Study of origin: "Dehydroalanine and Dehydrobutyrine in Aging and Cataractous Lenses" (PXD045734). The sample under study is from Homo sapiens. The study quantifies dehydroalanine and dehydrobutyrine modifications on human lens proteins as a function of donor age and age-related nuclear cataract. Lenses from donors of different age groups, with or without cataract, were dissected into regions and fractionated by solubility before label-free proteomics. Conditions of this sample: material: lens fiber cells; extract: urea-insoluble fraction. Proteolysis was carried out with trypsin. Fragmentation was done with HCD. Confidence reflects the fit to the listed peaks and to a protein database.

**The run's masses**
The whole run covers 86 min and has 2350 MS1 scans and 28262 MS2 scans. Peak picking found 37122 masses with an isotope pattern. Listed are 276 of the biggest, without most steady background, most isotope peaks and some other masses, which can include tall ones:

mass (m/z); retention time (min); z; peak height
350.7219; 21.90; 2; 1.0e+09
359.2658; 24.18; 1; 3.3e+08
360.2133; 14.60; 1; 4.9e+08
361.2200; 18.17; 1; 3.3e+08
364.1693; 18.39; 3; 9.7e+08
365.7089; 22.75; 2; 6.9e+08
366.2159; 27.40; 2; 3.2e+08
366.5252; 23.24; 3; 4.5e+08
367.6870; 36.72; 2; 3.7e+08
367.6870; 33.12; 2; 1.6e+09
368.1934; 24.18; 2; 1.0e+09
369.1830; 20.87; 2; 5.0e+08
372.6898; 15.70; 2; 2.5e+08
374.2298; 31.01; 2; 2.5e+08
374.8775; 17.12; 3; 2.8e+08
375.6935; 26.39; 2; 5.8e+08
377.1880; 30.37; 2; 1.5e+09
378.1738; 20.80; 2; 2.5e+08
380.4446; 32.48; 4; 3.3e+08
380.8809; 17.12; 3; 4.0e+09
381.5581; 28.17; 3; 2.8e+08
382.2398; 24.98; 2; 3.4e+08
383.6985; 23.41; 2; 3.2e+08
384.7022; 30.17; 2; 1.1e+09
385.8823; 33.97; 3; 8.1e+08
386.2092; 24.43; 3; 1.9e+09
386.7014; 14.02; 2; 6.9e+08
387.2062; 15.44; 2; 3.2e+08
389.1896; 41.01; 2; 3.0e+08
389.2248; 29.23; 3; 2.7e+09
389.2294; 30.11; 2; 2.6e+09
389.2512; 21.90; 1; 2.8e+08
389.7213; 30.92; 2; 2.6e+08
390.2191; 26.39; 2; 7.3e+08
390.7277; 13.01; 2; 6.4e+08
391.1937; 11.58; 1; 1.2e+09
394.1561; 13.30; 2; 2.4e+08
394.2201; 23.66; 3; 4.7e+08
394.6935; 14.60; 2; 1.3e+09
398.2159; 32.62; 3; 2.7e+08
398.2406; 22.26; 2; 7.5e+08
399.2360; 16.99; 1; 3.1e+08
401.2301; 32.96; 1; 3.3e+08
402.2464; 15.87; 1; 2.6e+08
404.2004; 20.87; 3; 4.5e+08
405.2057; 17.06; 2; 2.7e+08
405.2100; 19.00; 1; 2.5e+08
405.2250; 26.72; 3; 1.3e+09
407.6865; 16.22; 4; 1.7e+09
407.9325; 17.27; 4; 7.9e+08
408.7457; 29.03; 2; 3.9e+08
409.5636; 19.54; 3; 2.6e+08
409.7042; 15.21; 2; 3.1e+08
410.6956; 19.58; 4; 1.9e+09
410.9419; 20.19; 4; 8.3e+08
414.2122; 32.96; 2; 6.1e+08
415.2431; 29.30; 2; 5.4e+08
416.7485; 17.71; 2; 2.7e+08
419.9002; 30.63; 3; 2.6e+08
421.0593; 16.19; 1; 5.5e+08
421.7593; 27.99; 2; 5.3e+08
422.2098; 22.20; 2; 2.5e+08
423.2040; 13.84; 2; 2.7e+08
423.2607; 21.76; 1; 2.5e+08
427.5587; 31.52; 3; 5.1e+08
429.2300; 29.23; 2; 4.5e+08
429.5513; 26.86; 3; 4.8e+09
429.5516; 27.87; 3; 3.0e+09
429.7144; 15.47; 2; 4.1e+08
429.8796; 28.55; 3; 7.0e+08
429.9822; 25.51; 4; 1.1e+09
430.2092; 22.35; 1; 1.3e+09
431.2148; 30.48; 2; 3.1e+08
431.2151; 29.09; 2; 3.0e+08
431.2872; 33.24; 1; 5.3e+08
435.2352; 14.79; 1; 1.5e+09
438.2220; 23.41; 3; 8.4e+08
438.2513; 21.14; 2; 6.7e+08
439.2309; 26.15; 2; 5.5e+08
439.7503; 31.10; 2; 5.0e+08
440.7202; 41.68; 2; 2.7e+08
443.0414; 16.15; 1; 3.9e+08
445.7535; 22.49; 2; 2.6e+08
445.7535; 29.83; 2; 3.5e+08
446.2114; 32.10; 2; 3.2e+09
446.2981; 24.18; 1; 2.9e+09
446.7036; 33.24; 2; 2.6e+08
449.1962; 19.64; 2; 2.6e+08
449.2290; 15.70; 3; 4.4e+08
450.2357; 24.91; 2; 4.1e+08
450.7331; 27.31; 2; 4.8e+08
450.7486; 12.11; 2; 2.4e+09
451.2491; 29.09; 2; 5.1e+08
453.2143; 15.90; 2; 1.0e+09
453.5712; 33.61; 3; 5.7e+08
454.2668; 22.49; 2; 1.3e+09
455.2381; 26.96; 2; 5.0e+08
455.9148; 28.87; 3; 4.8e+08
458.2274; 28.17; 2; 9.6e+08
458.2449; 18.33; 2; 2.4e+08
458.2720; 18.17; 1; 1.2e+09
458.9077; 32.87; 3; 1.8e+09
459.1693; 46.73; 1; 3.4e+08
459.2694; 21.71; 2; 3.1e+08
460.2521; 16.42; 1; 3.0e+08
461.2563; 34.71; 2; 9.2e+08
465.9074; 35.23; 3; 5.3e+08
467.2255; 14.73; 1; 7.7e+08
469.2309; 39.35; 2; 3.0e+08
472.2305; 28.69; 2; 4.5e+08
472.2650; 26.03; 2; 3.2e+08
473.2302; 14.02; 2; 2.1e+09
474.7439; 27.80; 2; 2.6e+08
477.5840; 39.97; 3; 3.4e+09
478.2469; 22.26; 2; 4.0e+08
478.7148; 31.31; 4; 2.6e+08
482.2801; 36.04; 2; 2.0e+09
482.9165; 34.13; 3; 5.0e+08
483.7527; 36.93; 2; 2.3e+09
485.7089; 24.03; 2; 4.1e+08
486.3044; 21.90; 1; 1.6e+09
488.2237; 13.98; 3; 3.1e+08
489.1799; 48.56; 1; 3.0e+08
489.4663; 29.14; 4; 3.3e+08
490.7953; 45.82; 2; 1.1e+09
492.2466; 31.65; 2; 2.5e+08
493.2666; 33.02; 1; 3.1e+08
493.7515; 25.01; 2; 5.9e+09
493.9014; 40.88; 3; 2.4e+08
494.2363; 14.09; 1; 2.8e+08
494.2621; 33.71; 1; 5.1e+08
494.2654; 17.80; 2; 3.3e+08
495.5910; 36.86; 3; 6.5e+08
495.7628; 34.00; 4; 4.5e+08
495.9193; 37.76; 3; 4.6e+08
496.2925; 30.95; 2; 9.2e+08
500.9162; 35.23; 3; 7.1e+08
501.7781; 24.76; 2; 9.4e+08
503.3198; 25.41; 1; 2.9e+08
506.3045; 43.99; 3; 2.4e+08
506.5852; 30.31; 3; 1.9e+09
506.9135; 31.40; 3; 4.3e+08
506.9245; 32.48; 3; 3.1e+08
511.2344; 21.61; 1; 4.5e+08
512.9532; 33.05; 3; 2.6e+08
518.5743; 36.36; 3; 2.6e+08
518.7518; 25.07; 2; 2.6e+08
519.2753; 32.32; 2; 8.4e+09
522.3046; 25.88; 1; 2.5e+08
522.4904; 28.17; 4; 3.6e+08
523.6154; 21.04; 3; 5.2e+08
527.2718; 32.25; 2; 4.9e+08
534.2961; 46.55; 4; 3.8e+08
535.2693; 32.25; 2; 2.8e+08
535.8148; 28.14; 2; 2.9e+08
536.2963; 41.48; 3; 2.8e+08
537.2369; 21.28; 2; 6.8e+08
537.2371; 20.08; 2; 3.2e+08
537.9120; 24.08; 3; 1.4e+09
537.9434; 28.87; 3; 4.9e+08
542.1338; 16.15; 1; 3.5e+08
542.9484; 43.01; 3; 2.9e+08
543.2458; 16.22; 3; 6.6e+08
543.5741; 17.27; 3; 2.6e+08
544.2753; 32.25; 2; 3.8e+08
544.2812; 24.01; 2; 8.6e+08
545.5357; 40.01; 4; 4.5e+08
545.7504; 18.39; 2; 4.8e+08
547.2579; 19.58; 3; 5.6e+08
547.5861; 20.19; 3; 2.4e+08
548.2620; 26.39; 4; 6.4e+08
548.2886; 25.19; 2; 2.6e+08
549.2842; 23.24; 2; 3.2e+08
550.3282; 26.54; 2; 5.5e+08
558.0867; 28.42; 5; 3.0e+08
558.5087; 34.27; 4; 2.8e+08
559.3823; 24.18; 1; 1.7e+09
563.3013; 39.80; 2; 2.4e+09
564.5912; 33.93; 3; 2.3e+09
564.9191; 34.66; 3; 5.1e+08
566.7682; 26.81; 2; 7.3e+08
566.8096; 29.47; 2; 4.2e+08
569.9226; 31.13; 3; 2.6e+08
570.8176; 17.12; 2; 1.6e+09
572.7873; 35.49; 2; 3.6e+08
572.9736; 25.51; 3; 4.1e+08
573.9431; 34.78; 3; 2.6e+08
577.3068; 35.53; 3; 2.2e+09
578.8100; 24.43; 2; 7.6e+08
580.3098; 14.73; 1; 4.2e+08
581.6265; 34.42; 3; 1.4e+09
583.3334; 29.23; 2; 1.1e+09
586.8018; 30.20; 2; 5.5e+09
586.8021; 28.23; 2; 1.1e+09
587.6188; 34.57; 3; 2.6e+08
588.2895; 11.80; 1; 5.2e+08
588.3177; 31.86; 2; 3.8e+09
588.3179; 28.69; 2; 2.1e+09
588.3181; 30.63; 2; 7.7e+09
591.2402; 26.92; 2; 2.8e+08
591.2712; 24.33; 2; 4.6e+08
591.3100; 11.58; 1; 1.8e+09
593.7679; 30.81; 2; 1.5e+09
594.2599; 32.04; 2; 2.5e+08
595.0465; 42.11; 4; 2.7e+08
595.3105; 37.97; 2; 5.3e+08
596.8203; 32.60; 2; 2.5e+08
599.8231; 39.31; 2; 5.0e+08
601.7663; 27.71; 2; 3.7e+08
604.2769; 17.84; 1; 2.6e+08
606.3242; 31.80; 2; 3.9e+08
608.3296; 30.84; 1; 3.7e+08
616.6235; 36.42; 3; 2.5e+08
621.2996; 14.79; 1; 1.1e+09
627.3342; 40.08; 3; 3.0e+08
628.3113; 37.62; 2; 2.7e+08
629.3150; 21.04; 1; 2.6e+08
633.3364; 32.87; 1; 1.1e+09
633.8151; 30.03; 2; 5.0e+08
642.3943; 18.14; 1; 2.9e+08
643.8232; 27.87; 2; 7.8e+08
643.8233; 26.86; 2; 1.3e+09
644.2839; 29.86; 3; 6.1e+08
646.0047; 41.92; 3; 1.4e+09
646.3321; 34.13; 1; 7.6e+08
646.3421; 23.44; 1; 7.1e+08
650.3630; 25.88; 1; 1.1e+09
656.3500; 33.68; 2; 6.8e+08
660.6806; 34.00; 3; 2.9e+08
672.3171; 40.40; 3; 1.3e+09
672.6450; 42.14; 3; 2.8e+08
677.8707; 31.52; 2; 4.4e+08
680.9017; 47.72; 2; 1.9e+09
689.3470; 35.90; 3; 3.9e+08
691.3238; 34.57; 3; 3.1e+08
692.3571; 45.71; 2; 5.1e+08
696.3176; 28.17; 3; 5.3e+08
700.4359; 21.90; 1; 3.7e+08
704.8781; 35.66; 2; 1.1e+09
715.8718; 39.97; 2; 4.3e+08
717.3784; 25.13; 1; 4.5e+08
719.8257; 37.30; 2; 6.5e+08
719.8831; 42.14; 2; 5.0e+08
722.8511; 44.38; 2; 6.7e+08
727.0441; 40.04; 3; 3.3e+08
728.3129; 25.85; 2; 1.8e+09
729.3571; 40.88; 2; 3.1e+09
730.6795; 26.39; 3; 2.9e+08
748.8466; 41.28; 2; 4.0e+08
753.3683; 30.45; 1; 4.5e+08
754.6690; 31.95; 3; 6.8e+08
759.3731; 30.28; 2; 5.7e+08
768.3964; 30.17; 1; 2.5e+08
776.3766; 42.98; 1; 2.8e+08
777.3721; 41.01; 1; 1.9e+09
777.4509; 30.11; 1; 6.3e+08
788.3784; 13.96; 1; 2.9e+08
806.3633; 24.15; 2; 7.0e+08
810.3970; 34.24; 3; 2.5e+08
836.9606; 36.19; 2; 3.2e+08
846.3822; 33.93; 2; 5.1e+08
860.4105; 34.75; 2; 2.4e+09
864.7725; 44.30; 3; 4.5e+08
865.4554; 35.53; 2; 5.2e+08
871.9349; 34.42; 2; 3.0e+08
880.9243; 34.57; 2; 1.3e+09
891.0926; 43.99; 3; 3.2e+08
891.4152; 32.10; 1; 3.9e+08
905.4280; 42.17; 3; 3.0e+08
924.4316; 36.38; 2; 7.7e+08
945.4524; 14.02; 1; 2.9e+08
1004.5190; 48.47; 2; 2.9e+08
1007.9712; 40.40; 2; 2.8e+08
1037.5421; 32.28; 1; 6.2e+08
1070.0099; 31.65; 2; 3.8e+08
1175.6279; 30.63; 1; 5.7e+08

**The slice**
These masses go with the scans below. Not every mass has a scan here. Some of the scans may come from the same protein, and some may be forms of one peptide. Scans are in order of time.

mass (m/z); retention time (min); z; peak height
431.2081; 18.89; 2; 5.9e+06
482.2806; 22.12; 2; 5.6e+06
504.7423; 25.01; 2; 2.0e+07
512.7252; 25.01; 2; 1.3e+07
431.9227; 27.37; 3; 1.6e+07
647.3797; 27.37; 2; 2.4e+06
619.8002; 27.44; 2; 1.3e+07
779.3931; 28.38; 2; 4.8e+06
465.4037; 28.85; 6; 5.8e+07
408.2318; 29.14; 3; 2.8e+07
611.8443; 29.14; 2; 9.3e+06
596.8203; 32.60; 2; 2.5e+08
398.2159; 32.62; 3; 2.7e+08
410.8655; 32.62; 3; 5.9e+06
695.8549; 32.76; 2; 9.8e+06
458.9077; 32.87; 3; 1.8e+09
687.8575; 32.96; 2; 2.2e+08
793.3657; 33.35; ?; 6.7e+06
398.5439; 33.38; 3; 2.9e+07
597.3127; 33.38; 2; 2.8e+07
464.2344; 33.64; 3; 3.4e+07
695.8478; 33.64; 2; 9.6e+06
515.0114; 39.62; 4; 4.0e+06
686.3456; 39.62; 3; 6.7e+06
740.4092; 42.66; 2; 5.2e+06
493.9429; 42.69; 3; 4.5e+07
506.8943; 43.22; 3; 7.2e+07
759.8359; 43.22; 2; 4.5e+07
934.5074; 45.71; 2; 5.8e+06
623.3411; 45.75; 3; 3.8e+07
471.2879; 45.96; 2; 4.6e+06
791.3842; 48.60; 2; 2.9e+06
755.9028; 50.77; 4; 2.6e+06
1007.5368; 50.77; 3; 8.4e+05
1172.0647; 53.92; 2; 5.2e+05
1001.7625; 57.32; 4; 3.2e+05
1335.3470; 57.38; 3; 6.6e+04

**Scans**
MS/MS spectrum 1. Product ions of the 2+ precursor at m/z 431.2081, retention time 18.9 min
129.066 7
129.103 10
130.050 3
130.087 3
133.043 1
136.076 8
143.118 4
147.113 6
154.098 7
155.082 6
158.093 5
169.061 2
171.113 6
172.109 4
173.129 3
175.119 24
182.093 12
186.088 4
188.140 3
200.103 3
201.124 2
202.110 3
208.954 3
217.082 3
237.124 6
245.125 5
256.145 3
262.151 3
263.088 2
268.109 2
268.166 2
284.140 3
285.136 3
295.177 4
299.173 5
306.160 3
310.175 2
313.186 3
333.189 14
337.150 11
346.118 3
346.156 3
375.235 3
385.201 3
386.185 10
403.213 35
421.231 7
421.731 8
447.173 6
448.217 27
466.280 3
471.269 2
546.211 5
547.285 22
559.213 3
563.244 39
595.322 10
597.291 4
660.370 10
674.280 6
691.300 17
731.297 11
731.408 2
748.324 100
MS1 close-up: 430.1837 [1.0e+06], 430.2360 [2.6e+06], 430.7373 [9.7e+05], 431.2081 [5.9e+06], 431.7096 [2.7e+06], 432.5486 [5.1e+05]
Matches: {"IGQC(+57.02)PMR": "99%"}
Peak assignments: 748.324 y6; 563.244 y4; 403.213 y3; 175.119 y1; 691.300 y5; 731.297 y6-NH3; 386.185 y3-NH3; 171.113 b2; 674.280 y5-NH3; 158.093 y1-NH3; 299.173 b3; 186.088 int. GQ; 143.118 a2; 385.201 y3-H2O; 306.160 y2; 346.118 int. GQC(+57.02); 346.156 y5^2; 133.043 imm(C(cam))

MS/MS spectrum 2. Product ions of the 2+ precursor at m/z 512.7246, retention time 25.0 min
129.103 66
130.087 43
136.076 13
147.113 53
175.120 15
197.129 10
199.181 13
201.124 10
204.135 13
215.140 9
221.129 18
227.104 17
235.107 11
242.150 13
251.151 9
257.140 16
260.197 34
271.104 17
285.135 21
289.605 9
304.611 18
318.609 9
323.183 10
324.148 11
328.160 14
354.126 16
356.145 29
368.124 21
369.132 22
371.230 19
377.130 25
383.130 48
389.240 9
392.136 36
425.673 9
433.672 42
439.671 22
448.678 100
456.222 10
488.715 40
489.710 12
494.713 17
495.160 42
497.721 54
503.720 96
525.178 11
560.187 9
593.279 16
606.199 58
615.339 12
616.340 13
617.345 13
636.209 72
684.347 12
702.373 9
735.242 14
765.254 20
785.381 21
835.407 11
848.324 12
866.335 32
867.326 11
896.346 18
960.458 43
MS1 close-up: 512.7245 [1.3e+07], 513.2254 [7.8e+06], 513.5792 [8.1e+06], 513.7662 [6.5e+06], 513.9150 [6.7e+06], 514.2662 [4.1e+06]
Matches: {"HFSPEELK plus a calcium ion in place of two protons (+37.947 Da), site not determined": "90%"}
Peak assignments: 503.720 parent-H2O^2; 636.209 b5; 129.103 y1-H2O; 147.113 y1; 383.130 b6^2; 130.087 y1-NH3; 260.197 y2; 439.671 b7^2; 285.135 b2; 765.254 b6; 371.230 y3-H2O; 257.140 a2; 318.609 b5^2; 389.240 y3

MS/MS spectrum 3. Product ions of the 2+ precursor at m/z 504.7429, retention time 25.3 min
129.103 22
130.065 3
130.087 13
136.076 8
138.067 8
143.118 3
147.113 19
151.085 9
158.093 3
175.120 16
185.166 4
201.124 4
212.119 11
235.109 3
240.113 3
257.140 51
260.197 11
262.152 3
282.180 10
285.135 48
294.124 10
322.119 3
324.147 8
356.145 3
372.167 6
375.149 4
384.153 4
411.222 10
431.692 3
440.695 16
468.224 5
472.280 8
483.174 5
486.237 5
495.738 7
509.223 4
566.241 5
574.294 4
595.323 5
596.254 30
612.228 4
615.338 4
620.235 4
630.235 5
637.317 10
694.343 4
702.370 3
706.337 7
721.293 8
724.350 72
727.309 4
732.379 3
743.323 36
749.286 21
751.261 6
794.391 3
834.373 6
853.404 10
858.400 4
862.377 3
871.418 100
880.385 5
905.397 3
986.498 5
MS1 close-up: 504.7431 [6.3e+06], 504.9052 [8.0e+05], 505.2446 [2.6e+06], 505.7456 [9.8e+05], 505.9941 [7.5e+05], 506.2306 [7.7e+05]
Against scan 2, this peptide measures about 15.96 Da lighter. Recurring here: scan 2's b2, y1 and y2. Moved by the same mass, divided by the ion's charge: scan 2's b6 to 749.286, b6^2 to 375.149, b7^2 to 431.692.
Matches: {"HFSPEELK and a sodium ion in place of a proton (+21.982 Da), position not fixed by the fragments": "90%"}
Peak assignments: 871.418 y7; 724.350 y6; 257.140 a2; 285.135 b2; 129.103 y1-H2O; 749.286 b6; 147.113 y1; 130.087 y1-NH3; 260.197 y2; 853.404 y7-H2O; 637.317 y5; 721.293 a6; 706.337 y6-H2O; 495.738 parent-H2O^2; 834.373 a7; 372.167 b3; 375.149 b6^2; 235.109 int. FS; 431.692 b7^2; 862.377 b7

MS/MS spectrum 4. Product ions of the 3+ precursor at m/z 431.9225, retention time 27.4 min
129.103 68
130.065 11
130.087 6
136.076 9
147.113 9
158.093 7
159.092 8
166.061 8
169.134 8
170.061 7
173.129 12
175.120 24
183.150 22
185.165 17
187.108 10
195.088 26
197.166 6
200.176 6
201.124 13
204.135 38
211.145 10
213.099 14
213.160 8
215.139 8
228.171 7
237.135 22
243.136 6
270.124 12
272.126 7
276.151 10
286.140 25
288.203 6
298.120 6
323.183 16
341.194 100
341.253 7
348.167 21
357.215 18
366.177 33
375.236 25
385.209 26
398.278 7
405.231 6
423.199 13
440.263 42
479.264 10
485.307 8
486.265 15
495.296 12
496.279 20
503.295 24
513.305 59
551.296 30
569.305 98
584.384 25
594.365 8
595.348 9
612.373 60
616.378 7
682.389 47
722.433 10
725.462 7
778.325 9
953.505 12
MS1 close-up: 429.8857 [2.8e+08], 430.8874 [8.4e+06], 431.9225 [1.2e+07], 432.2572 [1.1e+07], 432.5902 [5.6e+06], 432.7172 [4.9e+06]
Matches: {"KVLGDVIEVHGK": "99%"}
Peak assignments: 341.194 y3; 569.305 y5; 129.103 y1-H2O; 612.373 b6; 513.305 b5; 682.389 y6; 440.263 y4; 204.135 y2; 366.177 int. EVH; 551.296 y5-H2O; 195.088 int. HG; 385.209 int. VLGD; 286.140 int. LGD; 237.135 int. VH; 348.167 int. EVH-H2O; 496.279 b5-NH3; 185.165 int. VL-CO; 323.183 y3-H2O; 423.199 int. EVHG; 953.505 y9; 495.296 b5-H2O; 479.264 int. IEVH; 187.108 y2-NH3; 276.151 y5-H2O^2; 211.145 b2-NH3; 147.113 y1; 595.348 b6-NH3; 485.307 a5; 213.160 int. VL; 594.365 b6-H2O; 215.139 int. IE-CO; 341.253 b3; 272.126 int. GDV; 398.278 b4; 725.462 b7; 228.171 b2; 130.087 y1-NH3; 243.136 int. IE; 200.176 a2

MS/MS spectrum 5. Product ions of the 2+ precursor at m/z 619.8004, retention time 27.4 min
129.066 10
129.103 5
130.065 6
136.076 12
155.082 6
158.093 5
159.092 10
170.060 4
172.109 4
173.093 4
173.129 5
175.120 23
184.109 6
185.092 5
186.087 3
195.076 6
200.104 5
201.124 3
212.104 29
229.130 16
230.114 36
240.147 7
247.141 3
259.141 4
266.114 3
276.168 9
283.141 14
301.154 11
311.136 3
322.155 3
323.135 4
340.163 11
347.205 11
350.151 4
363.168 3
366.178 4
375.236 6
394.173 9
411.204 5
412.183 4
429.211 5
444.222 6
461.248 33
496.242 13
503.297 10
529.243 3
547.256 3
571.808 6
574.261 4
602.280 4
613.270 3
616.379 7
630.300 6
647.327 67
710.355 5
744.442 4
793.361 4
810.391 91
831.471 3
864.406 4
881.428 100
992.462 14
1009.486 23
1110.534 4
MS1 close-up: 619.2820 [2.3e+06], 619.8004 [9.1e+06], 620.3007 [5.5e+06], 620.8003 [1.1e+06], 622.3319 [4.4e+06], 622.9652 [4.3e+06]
Matches: {"GATQAYWNATR": "99%"}
Peak assignments: 881.428 y7; 810.391 y6; 647.327 y5; 230.114 b3; 461.248 y4; 212.104 b3-H2O; 1009.486 y8; 175.120 y1; 283.141 int. ATQ-H2O; 992.462 y8-NH3; 496.242 y8-H2O^2; 136.076 imm(Y); 347.205 y3; 340.163 b4-H2O; 301.154 int. ATQ; 129.066 b2; 159.092 imm(W); 276.168 y2; 444.222 y4-NH3; 155.082 int. AT-H2O; 630.300 y5-NH3; 200.104 int. QA; 158.093 y1-NH3; 429.211 b5; 411.204 b5-H2O; 259.141 y2-NH3; 350.151 int. YW; 412.183 b5-NH3; 1110.534 y9; 793.361 y6-NH3; 864.406 y7-NH3; 173.093 int. AT; 172.109 int. QA-CO; 574.261 b6-H2O; 322.155 int. YW-CO; 186.087 int. NA; 547.256 y9-NH3^2; 363.168 int. QAY

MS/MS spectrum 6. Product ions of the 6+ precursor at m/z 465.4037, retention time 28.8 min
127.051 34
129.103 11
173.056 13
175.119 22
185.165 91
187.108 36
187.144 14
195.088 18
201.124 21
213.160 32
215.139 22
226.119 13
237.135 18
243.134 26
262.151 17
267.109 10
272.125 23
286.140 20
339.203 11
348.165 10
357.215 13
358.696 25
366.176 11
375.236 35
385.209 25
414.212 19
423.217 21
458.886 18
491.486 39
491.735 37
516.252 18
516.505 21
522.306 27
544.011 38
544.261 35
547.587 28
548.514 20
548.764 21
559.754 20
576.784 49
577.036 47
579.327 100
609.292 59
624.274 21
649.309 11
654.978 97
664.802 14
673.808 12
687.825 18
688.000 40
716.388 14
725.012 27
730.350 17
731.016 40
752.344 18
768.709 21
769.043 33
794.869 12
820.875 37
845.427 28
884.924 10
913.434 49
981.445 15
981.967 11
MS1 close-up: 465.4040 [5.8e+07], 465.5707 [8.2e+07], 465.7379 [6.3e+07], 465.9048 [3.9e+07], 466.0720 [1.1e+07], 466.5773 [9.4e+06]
Matches: {"VLGDVIEVHGKHEERQ(+0.98)DEHGFISR": "95%"}
Peak assignments: 579.327 y5; 654.978 y16^3; 185.165 a2; 609.292 y15^3; 913.434 y15^2; 688.000 y17^3; 731.016 y18^3; 820.875 y13^2; 375.236 y3; 769.043 y19^3 isotope; 213.160 b2; 845.427 y7; 547.587 y13^3; 522.306 y4; 243.134 int. IE; 358.696 y6^2; 385.209 b4; 272.125 int. GDV; 215.139 int. IE-CO; 175.119 y1; 768.709 y19^3; 201.124 int. IS; 423.217 y7^2; 286.140 int. LGD; 414.212 y7-H2O^2; 195.088 int. HG; 237.135 int. VH; 752.344 y12^2; 687.825 y11^2; 458.886 y11^3; 262.151 y2; 716.388 y6; 173.056 int. GD; 357.215 a4; 366.176 int. EVH; 981.967 y16^2; 884.924 y14^2; 267.109 int. HE; 348.165 int. EVH-H2O

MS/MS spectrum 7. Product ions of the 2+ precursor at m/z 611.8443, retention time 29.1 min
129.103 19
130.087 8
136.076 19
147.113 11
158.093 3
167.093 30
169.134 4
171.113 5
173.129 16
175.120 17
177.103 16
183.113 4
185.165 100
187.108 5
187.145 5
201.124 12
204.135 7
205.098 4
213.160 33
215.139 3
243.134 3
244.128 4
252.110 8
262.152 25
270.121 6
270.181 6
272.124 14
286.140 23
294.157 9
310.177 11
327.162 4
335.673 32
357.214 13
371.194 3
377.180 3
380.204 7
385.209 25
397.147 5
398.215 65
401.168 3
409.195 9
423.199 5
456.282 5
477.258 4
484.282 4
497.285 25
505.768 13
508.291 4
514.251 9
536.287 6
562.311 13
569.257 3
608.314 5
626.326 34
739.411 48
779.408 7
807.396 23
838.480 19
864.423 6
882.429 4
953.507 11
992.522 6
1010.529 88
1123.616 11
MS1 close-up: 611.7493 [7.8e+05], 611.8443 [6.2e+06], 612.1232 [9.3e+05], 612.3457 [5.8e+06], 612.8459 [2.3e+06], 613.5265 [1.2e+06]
Against scan 4, the neutral mass is about 71.07 Da lighter. The peaks in common include that scan's y1 and y2. Moved by the same mass: scan 4's b3 to 270.181.
Matches: {"VLGDVIEVH(+57.02)GK": "90%"}
Peak assignments: 185.165 a2; 1010.529 y9; 398.215 y3; 739.411 y6; 626.326 y5; 213.160 b2; 497.285 y4; 385.209 b4; 286.140 int. LGD; 838.480 y7; 129.103 y1-H2O; 272.124 int. GDV; 357.214 a4; 505.768 y9^2; 562.311 y10^2; 953.507 y8; 1123.616 y10; 147.113 y1; 294.157 int. VH(+57.02); 130.087 y1-NH3; 252.110 int. H(+57.02)G; 380.204 y3-H2O; 204.135 y2; 270.181 b3; 992.522 y9-H2O; 536.287 int. IEVH(+57.02); 608.314 y5-H2O; 187.108 y2-NH3; 456.282 a5; 423.199 int. EVH(+57.02); 171.113 int. LG; 484.282 b5; 477.258 y8^2; 243.134 int. IE; 215.139 int. IE-CO

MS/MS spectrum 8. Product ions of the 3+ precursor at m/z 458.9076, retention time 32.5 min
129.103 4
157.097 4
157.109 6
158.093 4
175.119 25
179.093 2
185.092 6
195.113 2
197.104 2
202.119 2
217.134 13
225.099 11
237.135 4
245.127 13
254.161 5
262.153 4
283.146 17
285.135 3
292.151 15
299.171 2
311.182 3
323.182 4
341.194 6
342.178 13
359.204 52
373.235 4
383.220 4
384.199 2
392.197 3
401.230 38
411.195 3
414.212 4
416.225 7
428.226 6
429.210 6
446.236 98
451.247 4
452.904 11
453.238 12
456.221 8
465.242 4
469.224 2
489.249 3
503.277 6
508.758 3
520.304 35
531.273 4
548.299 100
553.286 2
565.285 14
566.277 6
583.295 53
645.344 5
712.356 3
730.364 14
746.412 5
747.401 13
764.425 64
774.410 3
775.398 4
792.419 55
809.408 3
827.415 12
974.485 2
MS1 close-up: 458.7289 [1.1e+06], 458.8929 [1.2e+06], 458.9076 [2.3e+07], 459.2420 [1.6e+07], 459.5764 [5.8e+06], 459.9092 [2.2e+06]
Matches: {"RPFFPFHSPSR": "99%"}
Peak assignments: 548.299 b4; 446.236 y4; 764.425 a6; 792.419 b6; 583.295 y5; 359.204 y3; 401.230 b3; 520.304 a4; 175.119 y1; 283.146 y5-H2O^2; 292.151 y5^2; 565.285 y5-H2O; 730.364 y6; 245.127 y2-NH3; 342.178 y3-NH3; 453.238 parent-H2O^3 isotope; 827.415 y7; 452.904 parent-H2O^3; 225.099 int. HS; 428.226 y4-H2O; 429.210 y4-NH3; 157.109 y1-H2O; 566.277 int. PFHSP; 341.194 y3-H2O; 185.092 int. SP; 254.161 b2; 531.273 b4-NH3; 775.398 b6-NH3; 383.220 b3-H2O; 323.182 b5^2; 414.212 y7^2; 157.097 int. SP-CO; 262.153 y2; 373.235 a3; 465.242 b7^2; 158.093 y1-NH3; 237.135 b2-NH3; 508.758 b8^2; 489.249 int. PFFP; 712.356 y6-H2O; 392.197 int. PFF; 809.408 y7-H2O; 285.135 int. FH; 774.410 b6-H2O; 197.104 int. HS-CO; 974.485 y8

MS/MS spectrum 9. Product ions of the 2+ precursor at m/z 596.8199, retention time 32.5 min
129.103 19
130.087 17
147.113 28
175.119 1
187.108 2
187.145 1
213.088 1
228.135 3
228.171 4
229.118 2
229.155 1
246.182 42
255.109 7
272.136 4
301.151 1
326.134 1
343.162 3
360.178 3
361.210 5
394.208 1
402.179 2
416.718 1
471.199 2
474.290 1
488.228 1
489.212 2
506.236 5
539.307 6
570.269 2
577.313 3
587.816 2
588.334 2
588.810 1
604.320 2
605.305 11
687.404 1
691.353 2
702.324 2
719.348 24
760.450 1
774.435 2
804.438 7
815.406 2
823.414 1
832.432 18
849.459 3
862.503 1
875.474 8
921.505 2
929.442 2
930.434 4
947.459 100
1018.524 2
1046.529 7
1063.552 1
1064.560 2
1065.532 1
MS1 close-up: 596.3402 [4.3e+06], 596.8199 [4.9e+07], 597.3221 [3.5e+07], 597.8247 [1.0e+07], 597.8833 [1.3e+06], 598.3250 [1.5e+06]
Matches: {"DRFSVNLDVK": "99%"}
Peak assignments: 947.459 b8; 246.182 y2; 147.113 y1; 719.348 b6; 129.103 y1-H2O; 832.432 b7; 130.087 y1-NH3; 605.305 b5; 1046.529 b9; 804.438 a7; 255.109 b2-NH3; 539.307 y9^2; 361.210 y3; 506.236 b4; 272.136 b2; 228.171 y2-H2O; 930.434 b8-NH3; 577.313 a5; 228.135 int. NL; 343.162 int. NLD; 360.178 b6^2; 229.118 int. LD; 921.505 y8; 402.179 b3-NH3; 187.108 int. SV; 588.334 y5; 587.816 parent-H2O^2; 929.442 b8-H2O; 691.353 a6; 774.435 y7; 702.324 b6-NH3; 489.212 b4-NH3; 815.406 b7-NH3; 229.155 y2-NH3; 416.718 b7^2; 687.404 y6; 474.290 y4; 488.228 b4-H2O; 301.151 int. SVN

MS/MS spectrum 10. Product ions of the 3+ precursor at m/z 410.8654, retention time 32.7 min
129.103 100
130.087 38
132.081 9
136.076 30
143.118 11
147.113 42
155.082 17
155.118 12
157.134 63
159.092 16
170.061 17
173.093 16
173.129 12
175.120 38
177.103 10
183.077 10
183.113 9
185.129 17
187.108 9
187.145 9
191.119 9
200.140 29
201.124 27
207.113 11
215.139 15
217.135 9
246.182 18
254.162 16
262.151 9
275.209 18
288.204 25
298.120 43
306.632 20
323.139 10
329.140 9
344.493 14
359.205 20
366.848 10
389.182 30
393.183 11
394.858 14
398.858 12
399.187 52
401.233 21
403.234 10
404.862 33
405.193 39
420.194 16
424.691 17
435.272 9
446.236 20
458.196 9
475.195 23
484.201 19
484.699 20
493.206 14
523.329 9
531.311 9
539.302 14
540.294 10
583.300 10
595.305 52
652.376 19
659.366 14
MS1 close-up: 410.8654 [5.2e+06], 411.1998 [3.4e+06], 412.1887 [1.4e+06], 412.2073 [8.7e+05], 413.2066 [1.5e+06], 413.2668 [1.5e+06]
Matches: no confident match

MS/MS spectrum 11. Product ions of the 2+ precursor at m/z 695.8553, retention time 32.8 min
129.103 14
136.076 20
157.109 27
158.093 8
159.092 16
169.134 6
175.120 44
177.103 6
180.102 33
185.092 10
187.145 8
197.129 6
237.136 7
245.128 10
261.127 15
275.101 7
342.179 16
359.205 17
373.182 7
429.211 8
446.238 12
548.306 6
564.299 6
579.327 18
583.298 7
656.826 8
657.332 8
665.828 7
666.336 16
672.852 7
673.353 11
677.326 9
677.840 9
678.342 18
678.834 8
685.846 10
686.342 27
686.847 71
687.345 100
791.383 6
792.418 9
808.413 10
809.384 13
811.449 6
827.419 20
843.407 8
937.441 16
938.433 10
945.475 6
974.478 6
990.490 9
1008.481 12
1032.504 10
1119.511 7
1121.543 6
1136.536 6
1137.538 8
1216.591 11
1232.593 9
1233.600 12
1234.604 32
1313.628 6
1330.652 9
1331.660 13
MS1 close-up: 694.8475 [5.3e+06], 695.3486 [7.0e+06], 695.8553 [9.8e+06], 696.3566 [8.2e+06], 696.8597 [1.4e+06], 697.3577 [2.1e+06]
Matches: {"RP(+15.99)FFPFHSPSR": "45%", "RPFFP(+15.99)FHSPSR": "20%"}
Peak assignments (best match): 687.345 parent-NH3^2; 686.847 parent-H2O^2; 175.120 y1; 1234.604 y10; 157.109 y1-H2O; 827.419 y7; 359.205 y3; 342.179 y3-NH3; 446.238 y4; 1216.591 b10; 245.128 y2-NH3; 1032.504 b8; 185.092 int. SP; 808.413 b6; 158.093 y1-NH3; 429.211 y4-NH3; 583.298 y5; 791.383 b6-NH3; 974.478 y8; 564.299 b4; 1121.543 y9; 945.475 b7

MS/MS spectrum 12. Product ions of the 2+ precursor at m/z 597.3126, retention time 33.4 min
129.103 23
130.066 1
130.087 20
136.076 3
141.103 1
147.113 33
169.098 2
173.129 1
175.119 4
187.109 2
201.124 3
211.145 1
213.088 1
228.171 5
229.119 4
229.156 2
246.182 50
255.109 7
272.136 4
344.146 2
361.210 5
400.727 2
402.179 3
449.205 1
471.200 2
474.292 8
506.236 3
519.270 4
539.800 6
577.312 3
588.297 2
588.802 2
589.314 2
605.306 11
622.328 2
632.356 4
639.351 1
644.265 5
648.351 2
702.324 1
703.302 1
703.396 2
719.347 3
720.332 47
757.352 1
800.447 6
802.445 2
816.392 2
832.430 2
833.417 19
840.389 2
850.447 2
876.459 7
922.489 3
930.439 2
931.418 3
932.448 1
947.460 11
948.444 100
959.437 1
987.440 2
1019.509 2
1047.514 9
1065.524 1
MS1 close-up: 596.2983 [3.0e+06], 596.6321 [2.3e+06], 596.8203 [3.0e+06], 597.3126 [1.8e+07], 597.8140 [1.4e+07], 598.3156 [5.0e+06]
Against scan 9, this peptide measures about 0.99 Da heavier. Shared peaks include scan 9's b2, b4, b5, y1, y2, y3 and y4. Moved by the same mass: that scan's b6 to 720.332, b7 to 833.417, b8 to 948.444, b9 to 1047.514, y5 to 589.314.
Matches: {"DRFSVN(+0.98)LDVK": "99%"}
Peak assignments: 948.444 b8; 246.182 y2; 720.332 b6; 147.113 y1; 129.103 y1-H2O; 130.087 y1-NH3; 833.417 b7; 605.306 b5; 1047.514 b9; 474.292 y4; 255.109 b2-NH3; 539.800 y9^2; 228.171 y2-H2O; 361.210 y3; 229.119 int. N(+0.98)L; 272.136 b2; 577.312 a5; 201.124 int. N(+0.98)L-CO; 931.418 b8-NH3; 506.236 b4; 402.179 b3-NH3; 922.489 y8; 930.439 b8-H2O; 187.109 int. SV; 344.146 int. N(+0.98)LD; 169.098 int. SV-H2O; 589.314 y5; 816.392 b7-NH3; 588.802 parent-NH3^2; 229.156 y2-NH3; 702.324 b6-H2O; 703.302 b6-NH3; 449.205 int. FSVN(+0.98)

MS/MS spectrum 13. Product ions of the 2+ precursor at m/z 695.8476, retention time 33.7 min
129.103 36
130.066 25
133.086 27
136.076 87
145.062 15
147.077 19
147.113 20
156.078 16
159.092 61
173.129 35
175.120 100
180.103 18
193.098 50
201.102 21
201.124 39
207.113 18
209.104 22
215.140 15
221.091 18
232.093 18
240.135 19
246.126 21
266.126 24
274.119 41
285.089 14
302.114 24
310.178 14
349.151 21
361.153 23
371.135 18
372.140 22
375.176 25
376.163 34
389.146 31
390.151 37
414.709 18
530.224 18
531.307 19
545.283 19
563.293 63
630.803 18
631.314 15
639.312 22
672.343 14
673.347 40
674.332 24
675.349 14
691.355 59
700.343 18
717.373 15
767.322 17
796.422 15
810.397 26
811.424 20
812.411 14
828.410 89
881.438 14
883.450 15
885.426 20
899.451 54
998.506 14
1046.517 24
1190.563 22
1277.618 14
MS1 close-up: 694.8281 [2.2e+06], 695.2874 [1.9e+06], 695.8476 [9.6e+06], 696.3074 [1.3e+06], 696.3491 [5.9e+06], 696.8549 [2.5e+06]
Matches: {"LSGSFAHQGLW(+31.99)R": "90%"}
Peak assignments: 175.120 y1; 828.410 b8; 563.293 b6; 159.092 imm(W); 691.355 y5; 899.451 y7; 201.124 b2; 173.129 a2; 376.163 y2-NH3; 810.397 b8-H2O; 375.176 y2-H2O; 266.126 int. HQ; 674.332 y5-NH3; 1046.517 y8; 639.312 y11^2; 1190.563 y10; 209.104 int. AH; 885.426 b9; 240.135 b3-H2O; 545.283 b6-H2O; 414.709 b8^2; 232.093 int. SGS; 700.343 b7; 630.803 y11-NH3^2; 145.062 int. SG; 1277.618 y11; 998.506 b10

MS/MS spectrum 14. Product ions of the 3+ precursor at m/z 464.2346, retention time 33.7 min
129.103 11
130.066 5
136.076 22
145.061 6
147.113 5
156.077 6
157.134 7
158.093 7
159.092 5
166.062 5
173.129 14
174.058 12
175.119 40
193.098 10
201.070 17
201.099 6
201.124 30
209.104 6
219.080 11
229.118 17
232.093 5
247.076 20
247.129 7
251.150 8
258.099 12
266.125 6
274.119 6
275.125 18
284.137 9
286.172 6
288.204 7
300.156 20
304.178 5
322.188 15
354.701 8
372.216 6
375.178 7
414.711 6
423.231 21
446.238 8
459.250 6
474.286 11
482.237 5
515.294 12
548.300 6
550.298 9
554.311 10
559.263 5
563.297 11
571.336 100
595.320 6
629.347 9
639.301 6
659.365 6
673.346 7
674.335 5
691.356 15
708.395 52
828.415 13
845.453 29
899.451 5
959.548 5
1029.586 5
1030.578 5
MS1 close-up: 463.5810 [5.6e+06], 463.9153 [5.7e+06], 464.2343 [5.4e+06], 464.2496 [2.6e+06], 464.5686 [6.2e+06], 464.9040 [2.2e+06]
Same neutral mass as scan 13, at another charge and at about the same time. Shared peaks include that scan's b2, y1, y5, y7 and y11^2.
Matches: {"LSGSFAHQGLW(+31.99)R": "80%"}
Peak assignments: 175.119 y1; 201.124 b2; 691.356 y5; 173.129 a2; 563.297 y4; 375.178 y2-H2O; 158.093 y1-NH3; 639.301 y11^2; 899.451 y7; 159.092 imm(W); 674.335 y5-NH3

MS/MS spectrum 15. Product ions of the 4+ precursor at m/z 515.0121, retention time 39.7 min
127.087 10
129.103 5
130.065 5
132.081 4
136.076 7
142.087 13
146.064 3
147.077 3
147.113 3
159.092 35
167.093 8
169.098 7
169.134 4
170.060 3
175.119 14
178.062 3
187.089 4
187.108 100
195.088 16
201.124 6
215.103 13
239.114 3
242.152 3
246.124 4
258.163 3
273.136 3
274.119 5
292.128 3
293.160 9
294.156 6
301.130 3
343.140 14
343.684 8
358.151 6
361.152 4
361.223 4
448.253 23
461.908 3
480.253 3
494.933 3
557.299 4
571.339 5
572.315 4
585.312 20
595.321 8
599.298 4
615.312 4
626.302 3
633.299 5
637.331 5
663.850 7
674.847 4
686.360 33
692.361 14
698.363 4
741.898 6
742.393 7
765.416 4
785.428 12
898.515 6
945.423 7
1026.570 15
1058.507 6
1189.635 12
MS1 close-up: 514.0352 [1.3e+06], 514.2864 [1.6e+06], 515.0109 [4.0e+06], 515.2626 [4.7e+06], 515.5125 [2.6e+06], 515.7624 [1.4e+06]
Matches: {"DVSSWVGHYGALVTHSSVR": "99%"}
Peak assignments: 187.108 a2; 159.092 imm(W); 686.360 y6; 448.253 y4; 585.312 y5; 195.088 int. GH; 1026.570 y10; 692.361 y13^2; 175.119 y1; 343.140 int. SSW-H2O; 215.103 b2; 785.428 y7; 1189.635 y11; 293.160 y5^2; 167.093 int. GH-CO; 595.321 y11^2; 343.684 y6^2; 663.850 y12^2; 136.076 imm(Y); 358.151 int. GHY; 201.124 int. VT; 741.898 y14^2; 898.515 y8; 294.156 int. VGH; 274.119 int. SW; 246.124 int. SW-CO; 361.152 int. SSW; 361.223 y3; 494.933 y14^3; 301.130 int. HY; 461.908 y13^3; 292.128 int. YGA; 273.136 int. HY-CO; 239.114 int. TH; 242.152 int. GAL

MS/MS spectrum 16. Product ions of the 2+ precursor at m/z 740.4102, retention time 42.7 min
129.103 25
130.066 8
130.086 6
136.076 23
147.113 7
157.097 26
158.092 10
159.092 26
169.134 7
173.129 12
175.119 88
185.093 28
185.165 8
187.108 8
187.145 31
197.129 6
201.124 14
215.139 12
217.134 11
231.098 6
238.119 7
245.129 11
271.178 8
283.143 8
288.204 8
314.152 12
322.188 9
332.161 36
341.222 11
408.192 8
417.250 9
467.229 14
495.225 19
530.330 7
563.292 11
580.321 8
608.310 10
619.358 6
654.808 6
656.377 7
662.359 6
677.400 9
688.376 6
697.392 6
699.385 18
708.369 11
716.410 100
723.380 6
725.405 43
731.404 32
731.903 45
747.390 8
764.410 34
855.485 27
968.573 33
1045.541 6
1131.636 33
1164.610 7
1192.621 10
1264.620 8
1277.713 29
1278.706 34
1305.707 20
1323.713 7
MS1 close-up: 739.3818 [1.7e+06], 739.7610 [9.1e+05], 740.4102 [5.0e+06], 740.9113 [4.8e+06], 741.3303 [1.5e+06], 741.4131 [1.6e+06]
Matches: {"SPFYLRPPSFLR": "99%"}
Peak assignments: 716.410 y6; 175.119 y1; 731.903 parent-NH3^2; 332.161 b3; 764.410 b6; 1278.706 y10-NH3; 1131.636 y9-NH3; 968.573 y8-NH3; 731.404 parent-H2O^2; 1277.713 y10-H2O; 185.093 b2; 855.485 y7-NH3; 157.097 a2; 136.076 imm(Y); 1305.707 b11; 495.225 b4; 699.385 y6-NH3; 467.229 a4; 314.152 b3-H2O; 245.129 int. PF; 217.134 int. PF-CO; 608.310 b5; 1192.621 b10; 158.092 y1-NH3; 747.390 b6-NH3; 408.192 int. PFY; 271.178 y2-NH3; 580.321 int. FYLR; 288.204 y2; 619.358 y5; 1045.541 b9; 688.376 y11-NH3^2

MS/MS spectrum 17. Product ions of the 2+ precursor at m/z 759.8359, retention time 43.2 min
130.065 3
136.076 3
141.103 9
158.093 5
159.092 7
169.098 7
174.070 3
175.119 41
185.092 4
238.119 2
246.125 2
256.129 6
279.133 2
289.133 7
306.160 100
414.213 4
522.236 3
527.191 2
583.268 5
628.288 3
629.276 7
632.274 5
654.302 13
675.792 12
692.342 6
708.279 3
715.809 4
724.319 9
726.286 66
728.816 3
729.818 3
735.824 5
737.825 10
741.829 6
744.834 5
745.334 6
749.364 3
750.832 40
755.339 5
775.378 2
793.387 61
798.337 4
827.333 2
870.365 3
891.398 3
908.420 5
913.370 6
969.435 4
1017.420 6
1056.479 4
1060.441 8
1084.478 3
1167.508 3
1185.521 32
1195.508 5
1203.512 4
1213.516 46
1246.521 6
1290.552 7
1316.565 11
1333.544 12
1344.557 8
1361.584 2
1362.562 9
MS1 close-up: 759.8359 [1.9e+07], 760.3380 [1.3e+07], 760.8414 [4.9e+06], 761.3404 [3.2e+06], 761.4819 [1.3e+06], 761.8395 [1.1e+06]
Matches: {"APSWFDTGLSEMR + a sodium ion in place of a proton (+21.982 Da) (site open)": "90%"}
Peak assignments: 306.160 y2; 726.286 b6; 793.387 y7; 1213.516 b11; 175.119 y1; 750.832 parent-H2O^2; 1185.521 a11; 1333.544 y11-NH3; 675.792 y11^2; 1316.565 a12; 141.103 a2; 724.319 y12^2; 1344.557 b12; 1060.441 y9-NH3; 289.133 y2-NH3; 169.098 b2; 159.092 imm(W); 256.129 b3; 913.370 y8-NH3; 1246.521 y10-NH3; 692.342 y6; 1195.508 b11-H2O; 158.093 y1-NH3; 632.274 y10^2; 715.809 y12-NH3^2; 1056.479 a10; 185.092 int. PS; 708.279 b6-H2O; 1084.478 b10; 522.236 y4; 238.119 b3-H2O; 775.378 y7-H2O; 827.333 b7

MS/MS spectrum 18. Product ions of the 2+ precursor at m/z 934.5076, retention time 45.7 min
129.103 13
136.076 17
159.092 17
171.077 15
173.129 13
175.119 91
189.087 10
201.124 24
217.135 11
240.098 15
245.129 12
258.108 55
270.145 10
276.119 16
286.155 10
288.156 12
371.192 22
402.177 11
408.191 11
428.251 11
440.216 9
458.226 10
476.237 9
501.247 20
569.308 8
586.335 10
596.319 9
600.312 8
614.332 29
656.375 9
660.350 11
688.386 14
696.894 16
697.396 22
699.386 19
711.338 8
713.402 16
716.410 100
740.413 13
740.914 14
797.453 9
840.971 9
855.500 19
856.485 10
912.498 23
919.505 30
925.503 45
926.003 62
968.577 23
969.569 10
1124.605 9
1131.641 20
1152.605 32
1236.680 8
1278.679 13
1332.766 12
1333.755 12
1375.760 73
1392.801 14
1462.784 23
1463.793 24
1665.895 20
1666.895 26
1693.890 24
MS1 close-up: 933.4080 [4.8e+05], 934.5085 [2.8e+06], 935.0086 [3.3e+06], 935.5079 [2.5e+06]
Compared with scan 16, this peptide measures about 388.19 Da heavier. Recurring here: scan 16's y1 and y6. Moved by the same mass: scan 16's b6 to 1152.605 (b10 here), b11 to 1693.890 (b15 here).
Matches: {"STSLSPFYLRPPSFLR": "90%"}
Peak assignments: 716.410 y6; 175.119 y1; 1375.760 y11-NH3; 926.003 parent-NH3^2; 258.108 b3-H2O; 925.503 parent-H2O^2; 1152.605 b10; 1666.895 a15 isotope; 1693.890 b15; 201.124 int. SL; 1463.793 y12-NH3 isotope; 1462.784 y12-NH3; 968.577 y8-NH3; 697.396 y11^2 isotope; 371.192 b4-H2O; 1131.641 y9-NH3; 1665.895 a15; 699.386 y6-NH3; 136.076 imm(Y); 696.894 y11^2; 276.119 b3; 171.077 b2-H2O; 740.914 y12^2 isotope; 688.386 y11-NH3^2; 740.413 y12^2; 173.129 int. SL-CO; 288.156 int. SLS; 245.129 int. PF; 217.135 int. PF-CO; 408.191 int. PFY; 270.145 int. SLS-H2O; 458.226 b5-H2O; 189.087 b2; 476.237 b5; 1124.605 a10

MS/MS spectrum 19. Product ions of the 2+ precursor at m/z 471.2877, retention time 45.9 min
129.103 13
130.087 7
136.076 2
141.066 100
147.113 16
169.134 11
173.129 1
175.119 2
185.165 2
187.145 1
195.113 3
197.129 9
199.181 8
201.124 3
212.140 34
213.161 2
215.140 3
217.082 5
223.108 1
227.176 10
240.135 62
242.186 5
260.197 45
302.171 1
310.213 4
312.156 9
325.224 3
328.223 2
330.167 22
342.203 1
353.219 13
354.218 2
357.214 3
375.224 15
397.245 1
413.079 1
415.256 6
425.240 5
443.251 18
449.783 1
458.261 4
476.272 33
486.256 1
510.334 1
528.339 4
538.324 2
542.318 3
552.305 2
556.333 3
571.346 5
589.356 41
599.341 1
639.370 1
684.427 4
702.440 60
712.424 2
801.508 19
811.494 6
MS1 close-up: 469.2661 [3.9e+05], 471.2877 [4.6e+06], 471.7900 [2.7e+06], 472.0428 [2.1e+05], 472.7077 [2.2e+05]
Matches: {"PAAISIEIK": "40%"}
Peak assignments: 240.135 b3; 702.440 y6; 260.197 y2; 589.356 y5; 212.140 a3; 330.167 int. SIE; 443.251 int. ISIE; 147.113 y1; 129.103 y1-H2O; 353.219 b4; 312.156 int. SIE-H2O; 130.087 y1-NH3; 242.186 y2-H2O; 571.346 y5-H2O; 684.427 y6-H2O; 201.124 int. IS; 325.224 a4; 173.129 int. IS-CO

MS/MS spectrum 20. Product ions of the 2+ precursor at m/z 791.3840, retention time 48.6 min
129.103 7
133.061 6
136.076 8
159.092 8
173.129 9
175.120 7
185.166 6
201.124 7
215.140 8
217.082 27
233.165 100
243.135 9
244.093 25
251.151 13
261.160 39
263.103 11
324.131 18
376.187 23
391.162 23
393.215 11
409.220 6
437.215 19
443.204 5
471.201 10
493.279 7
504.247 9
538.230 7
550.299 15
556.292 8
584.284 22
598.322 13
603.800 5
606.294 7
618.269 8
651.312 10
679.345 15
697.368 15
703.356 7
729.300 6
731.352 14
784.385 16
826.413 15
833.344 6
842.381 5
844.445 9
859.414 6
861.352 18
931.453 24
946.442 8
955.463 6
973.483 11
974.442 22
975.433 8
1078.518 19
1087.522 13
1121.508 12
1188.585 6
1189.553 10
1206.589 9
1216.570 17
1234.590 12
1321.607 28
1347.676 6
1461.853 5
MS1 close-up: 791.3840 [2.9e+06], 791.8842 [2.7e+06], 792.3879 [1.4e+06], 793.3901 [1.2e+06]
Matches: {"LFDQFFGEHLLES": "99%"}
Peak assignments: 233.165 a2; 261.160 b2; 1321.607 y11; 217.082 y2-H2O; 244.093 int. DQ; 931.453 y8; 391.162 int. FDQ; 376.187 b3; 437.215 int. GEHL; 1078.518 y9; 324.131 int. GEH; 1216.570 b10-H2O; 784.385 y7; 251.151 int. HL; 598.322 y5; 1121.508 b9; 1234.590 b10; 263.103 int. FD; 1189.553 y10-NH3; 471.201 int. FGEH; 651.312 b5; 243.135 int. LE; 1206.589 y10; 504.247 b4; 215.140 int. LE-CO; 493.279 int. EHLL; 538.230 int. FDQF; 1347.676 b11; 603.800 y10^2

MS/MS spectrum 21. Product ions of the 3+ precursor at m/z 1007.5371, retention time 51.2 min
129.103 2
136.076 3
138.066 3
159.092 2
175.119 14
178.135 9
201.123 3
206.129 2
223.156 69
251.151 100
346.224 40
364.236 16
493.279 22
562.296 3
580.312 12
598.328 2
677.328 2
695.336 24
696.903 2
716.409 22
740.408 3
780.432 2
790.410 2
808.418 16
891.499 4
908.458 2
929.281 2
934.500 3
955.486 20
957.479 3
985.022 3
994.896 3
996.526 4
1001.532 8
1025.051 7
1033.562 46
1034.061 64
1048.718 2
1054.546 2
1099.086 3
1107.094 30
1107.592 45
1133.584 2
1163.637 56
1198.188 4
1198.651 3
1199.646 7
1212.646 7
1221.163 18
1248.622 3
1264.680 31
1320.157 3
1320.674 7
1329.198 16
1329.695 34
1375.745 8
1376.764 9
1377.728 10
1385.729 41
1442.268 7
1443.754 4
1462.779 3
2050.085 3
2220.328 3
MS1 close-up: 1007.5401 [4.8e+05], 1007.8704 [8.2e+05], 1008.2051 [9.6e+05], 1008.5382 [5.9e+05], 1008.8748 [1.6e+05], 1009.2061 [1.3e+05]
Compared with scan 18, this peptide measures about 1152.59 Da heavier. Shared peaks include that scan's y1, y6, y11^2 and y12^2.
Matches: {"HLLESDLFPTSTSLSPFYLRPPSFLR": "99%"}
Peak assignments: 251.151 b2; 223.156 a2; 1034.061 y18^2 isotope; 1163.637 y20^2; 1033.562 y18^2; 1107.592 y19^2 isotope; 1385.729 y24^2; 346.224 b3-H2O; 1329.695 y23^2 isotope; 1264.680 y22^2; 1107.094 y19^2; 695.336 b6; 716.409 y6; 493.279 b4; 955.486 b8; 1221.163 y21^2; 808.418 b7; 364.236 b3; 1329.198 y23^2; 175.119 y1; 580.312 b5; 1001.532 parent-H2O^3; 1375.745 y11-NH3; 1442.268 y25^2; 1025.051 y18-NH3^2; 1212.646 y21-NH3^2; 1320.674 y23-NH3^2; 985.022 y17^2; 934.500 y16^2; 1462.779 y12-NH3; 136.076 imm(Y); 201.123 int. SL; 740.408 y12^2; 562.296 b5-H2O; 780.432 a7; 677.328 b6-H2O; 696.903 y11^2; 790.410 b7-H2O

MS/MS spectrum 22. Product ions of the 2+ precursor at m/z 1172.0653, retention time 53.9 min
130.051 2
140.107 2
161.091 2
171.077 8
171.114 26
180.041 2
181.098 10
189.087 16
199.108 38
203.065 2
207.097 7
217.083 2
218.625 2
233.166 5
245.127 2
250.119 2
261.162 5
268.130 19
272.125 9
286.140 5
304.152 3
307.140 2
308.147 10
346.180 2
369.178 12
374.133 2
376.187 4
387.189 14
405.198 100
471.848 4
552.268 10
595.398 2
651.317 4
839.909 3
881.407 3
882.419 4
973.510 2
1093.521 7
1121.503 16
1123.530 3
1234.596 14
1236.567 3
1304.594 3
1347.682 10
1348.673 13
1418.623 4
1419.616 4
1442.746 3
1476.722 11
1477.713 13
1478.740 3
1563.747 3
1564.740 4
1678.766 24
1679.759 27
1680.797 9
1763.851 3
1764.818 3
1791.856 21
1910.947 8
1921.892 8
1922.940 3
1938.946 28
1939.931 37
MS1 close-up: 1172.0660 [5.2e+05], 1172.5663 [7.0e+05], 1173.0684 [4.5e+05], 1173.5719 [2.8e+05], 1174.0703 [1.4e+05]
Relative to scan 20, the neutral mass is about 761.36 Da heavier. The peaks in common include scan 20's b2, b3, b5, b9, b10 and b11.
Matches: {"LFDQFFGEHLLESDLFPTST": "99%"}
Peak assignments: 405.198 y4; 199.108 int. PT; 1938.946 b16; 1679.759 b14 isotope; 171.114 int. PT-CO; 1678.766 b14; 1791.856 b15; 268.130 int. PTS-H2O; 189.087 y2-H2O; 1121.503 b9; 387.189 y4-H2O; 1234.596 b10; 1477.713 b12 isotope; 1476.722 b12; 181.098 int. PT-H2O; 552.268 y5; 1347.682 b11; 308.147 y3; 1910.947 a16; 1921.892 b16-NH3; 207.097 y2; 286.140 int. PTS; 261.162 b2; 233.166 a2; 1564.740 b13 isotope; 376.187 b3; 651.317 b5; 1563.747 b13; 346.180 int. FPT; 217.083 int. ES; 203.065 int. SD; 245.127 int. FP

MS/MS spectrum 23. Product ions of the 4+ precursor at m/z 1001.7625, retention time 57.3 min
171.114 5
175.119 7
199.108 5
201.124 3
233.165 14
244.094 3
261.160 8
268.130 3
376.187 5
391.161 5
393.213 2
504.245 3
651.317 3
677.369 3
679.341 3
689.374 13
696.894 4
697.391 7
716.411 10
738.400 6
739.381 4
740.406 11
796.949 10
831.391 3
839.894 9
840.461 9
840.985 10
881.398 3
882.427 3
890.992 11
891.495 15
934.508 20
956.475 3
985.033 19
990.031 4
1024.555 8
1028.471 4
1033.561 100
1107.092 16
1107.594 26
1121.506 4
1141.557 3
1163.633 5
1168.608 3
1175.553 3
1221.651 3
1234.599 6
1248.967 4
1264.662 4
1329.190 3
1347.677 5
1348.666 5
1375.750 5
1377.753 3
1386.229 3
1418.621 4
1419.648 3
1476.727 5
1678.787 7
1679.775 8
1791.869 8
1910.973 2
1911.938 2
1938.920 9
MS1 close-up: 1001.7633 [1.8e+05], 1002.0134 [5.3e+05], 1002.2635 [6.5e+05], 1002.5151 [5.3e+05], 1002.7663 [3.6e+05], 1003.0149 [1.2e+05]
Against scan 21, the neutral mass is about 983.43 Da heavier. Shared peaks include that scan's y12^2, y16^2, y17^2, y18^2, y19^2, y20^2, y22^2 and y23^2. Shifted by that mass: that scan's b2 to 1234.599 (b10 here), b3 to 1347.677 (b11 here), b4 to 1476.727 (b12 here), b6 to 1678.787 (b14 here), b7 to 1791.869 (b15 here).
Matches: {"LFDQFFGEHLLESDLFPTSTSLSPFYLRPPSFLR": "99%"}
Peak assignments: 1033.561 y18^2; 1107.594 y19^2 isotope; 934.508 y16^2; 985.033 y17^2; 1107.092 y19^2; 891.495 y15^2 isotope; 233.165 a2; 689.374 y18^3; 890.992 y15^2; 740.406 y12^2; 716.411 y6; 796.949 y13^2; 839.894 b14^2; 1938.920 b16; 840.461 y14^2; 1024.555 y18-H2O^2; 1791.869 b15; 261.160 b2; 1678.787 b14; 175.119 y1; 697.391 y11^2 isotope; 738.400 y19^3; 1234.599 b10; 1347.677 b11; 1476.727 b12; 199.108 int. PT; 1163.633 y20^2; 171.114 int. PT-CO; 1375.750 y11-NH3; 391.161 int. FDQ; 376.187 b3; 696.894 y11^2; 1264.662 y22^2; 1121.506 b9; 1329.190 y23^2; 651.317 b5; 201.124 int. SL; 244.094 int. DQ; 504.245 b4

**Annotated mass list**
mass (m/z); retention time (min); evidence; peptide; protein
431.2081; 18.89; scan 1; IGQC(+57.02)PMR; CRYL1
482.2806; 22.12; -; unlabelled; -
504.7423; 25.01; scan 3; HFSPEELK with a sodium ion in place of a proton (+21.982 Da); the site is not settled; CRYAB
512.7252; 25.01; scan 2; HFSPEELK with a calcium ion in place of two protons (+37.947 Da); the site is not settled; CRYAB
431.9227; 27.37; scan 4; KVLGDVIEVHGK; CRYAB
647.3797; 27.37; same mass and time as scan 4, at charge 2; KVLGDVIEVHGK; CRYAB
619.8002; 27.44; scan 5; GATQAYWNATR; a variant or close relative of LIM2
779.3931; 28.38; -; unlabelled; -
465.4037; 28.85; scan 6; VLGDVIEVHGKHEERQ(+0.98)DEHGFISR; CRYAB
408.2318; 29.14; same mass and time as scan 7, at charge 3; VLGDVIEVH(+57.02)GK; CRYAB
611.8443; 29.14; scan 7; VLGDVIEVH(+57.02)GK; CRYAB
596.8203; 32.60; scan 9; DRFSVNLDVK; CRYAB
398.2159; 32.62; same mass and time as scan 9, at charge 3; DRFSVNLDVK; CRYAB
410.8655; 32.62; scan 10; unlabelled; -
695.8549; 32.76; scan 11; RP(+15.99)FFPFHSPSR (only a guess); CRYAB, if the peptide is right
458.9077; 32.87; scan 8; RPFFPFHSPSR; CRYAB
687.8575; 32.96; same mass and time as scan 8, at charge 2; RPFFPFHSPSR; CRYAB
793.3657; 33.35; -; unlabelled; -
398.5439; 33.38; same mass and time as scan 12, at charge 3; DRFSVN(+0.98)LDVK; CRYAB
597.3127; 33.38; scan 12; DRFSVN(+0.98)LDVK; CRYAB
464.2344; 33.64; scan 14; LSGSFAHQGLW(+31.99)R (uncertain); LIM2, if the peptide is right
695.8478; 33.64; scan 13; LSGSFAHQGLW(+31.99)R; LIM2
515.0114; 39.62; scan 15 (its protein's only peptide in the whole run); DVSSWVGHYGALVTHSSVR; FBXO17 (rests on one peptide)
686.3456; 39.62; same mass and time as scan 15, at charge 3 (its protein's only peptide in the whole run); DVSSWVGHYGALVTHSSVR; FBXO17 (rests on one peptide)
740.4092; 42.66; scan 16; SPFYLRPPSFLR; CRYAB
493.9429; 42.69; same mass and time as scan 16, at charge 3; SPFYLRPPSFLR; CRYAB
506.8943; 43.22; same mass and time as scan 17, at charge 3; APSWFDTGLSEMR, carrying a sodium ion in place of a proton (+21.982 Da) at an undetermined site; CRYAB
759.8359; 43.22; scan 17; APSWFDTGLSEMR, carrying a sodium ion in place of a proton (+21.982 Da) at an undetermined site; CRYAB
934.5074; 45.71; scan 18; STSLSPFYLRPPSFLR; CRYAB
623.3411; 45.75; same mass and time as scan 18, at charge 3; STSLSPFYLRPPSFLR; CRYAB
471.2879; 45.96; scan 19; PAAISIEIK (only a guess); -
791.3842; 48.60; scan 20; LFDQFFGEHLLES; CRYAB
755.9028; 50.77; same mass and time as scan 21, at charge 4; HLLESDLFPTSTSLSPFYLRPPSFLR; CRYAB
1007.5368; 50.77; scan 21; HLLESDLFPTSTSLSPFYLRPPSFLR; CRYAB
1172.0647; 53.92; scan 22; LFDQFFGEHLLESDLFPTST; CRYAB
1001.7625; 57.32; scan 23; LFDQFFGEHLLESDLFPTSTSLSPFYLRPPSFLR; CRYAB
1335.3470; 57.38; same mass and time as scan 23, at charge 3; LFDQFFGEHLLESDLFPTSTSLSPFYLRPPSFLR; CRYAB

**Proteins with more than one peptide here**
- Scans 2, 3, 4, 6, 7, 8, 9, 12, 16, 17, 18, 20, 21, 22 and 23: 13 peptides of Alpha-crystallin B chain (CRYAB, P02511). These scans cover residues 12-69, 73-90 and 92-116 of its 175 residues. Scan 11 may belong here too.
- Scans 5 and 13: 2 peptides of Lens fiber membrane intrinsic protein (LIM2, P55344) or of its close relatives. Scan 14 may belong here too.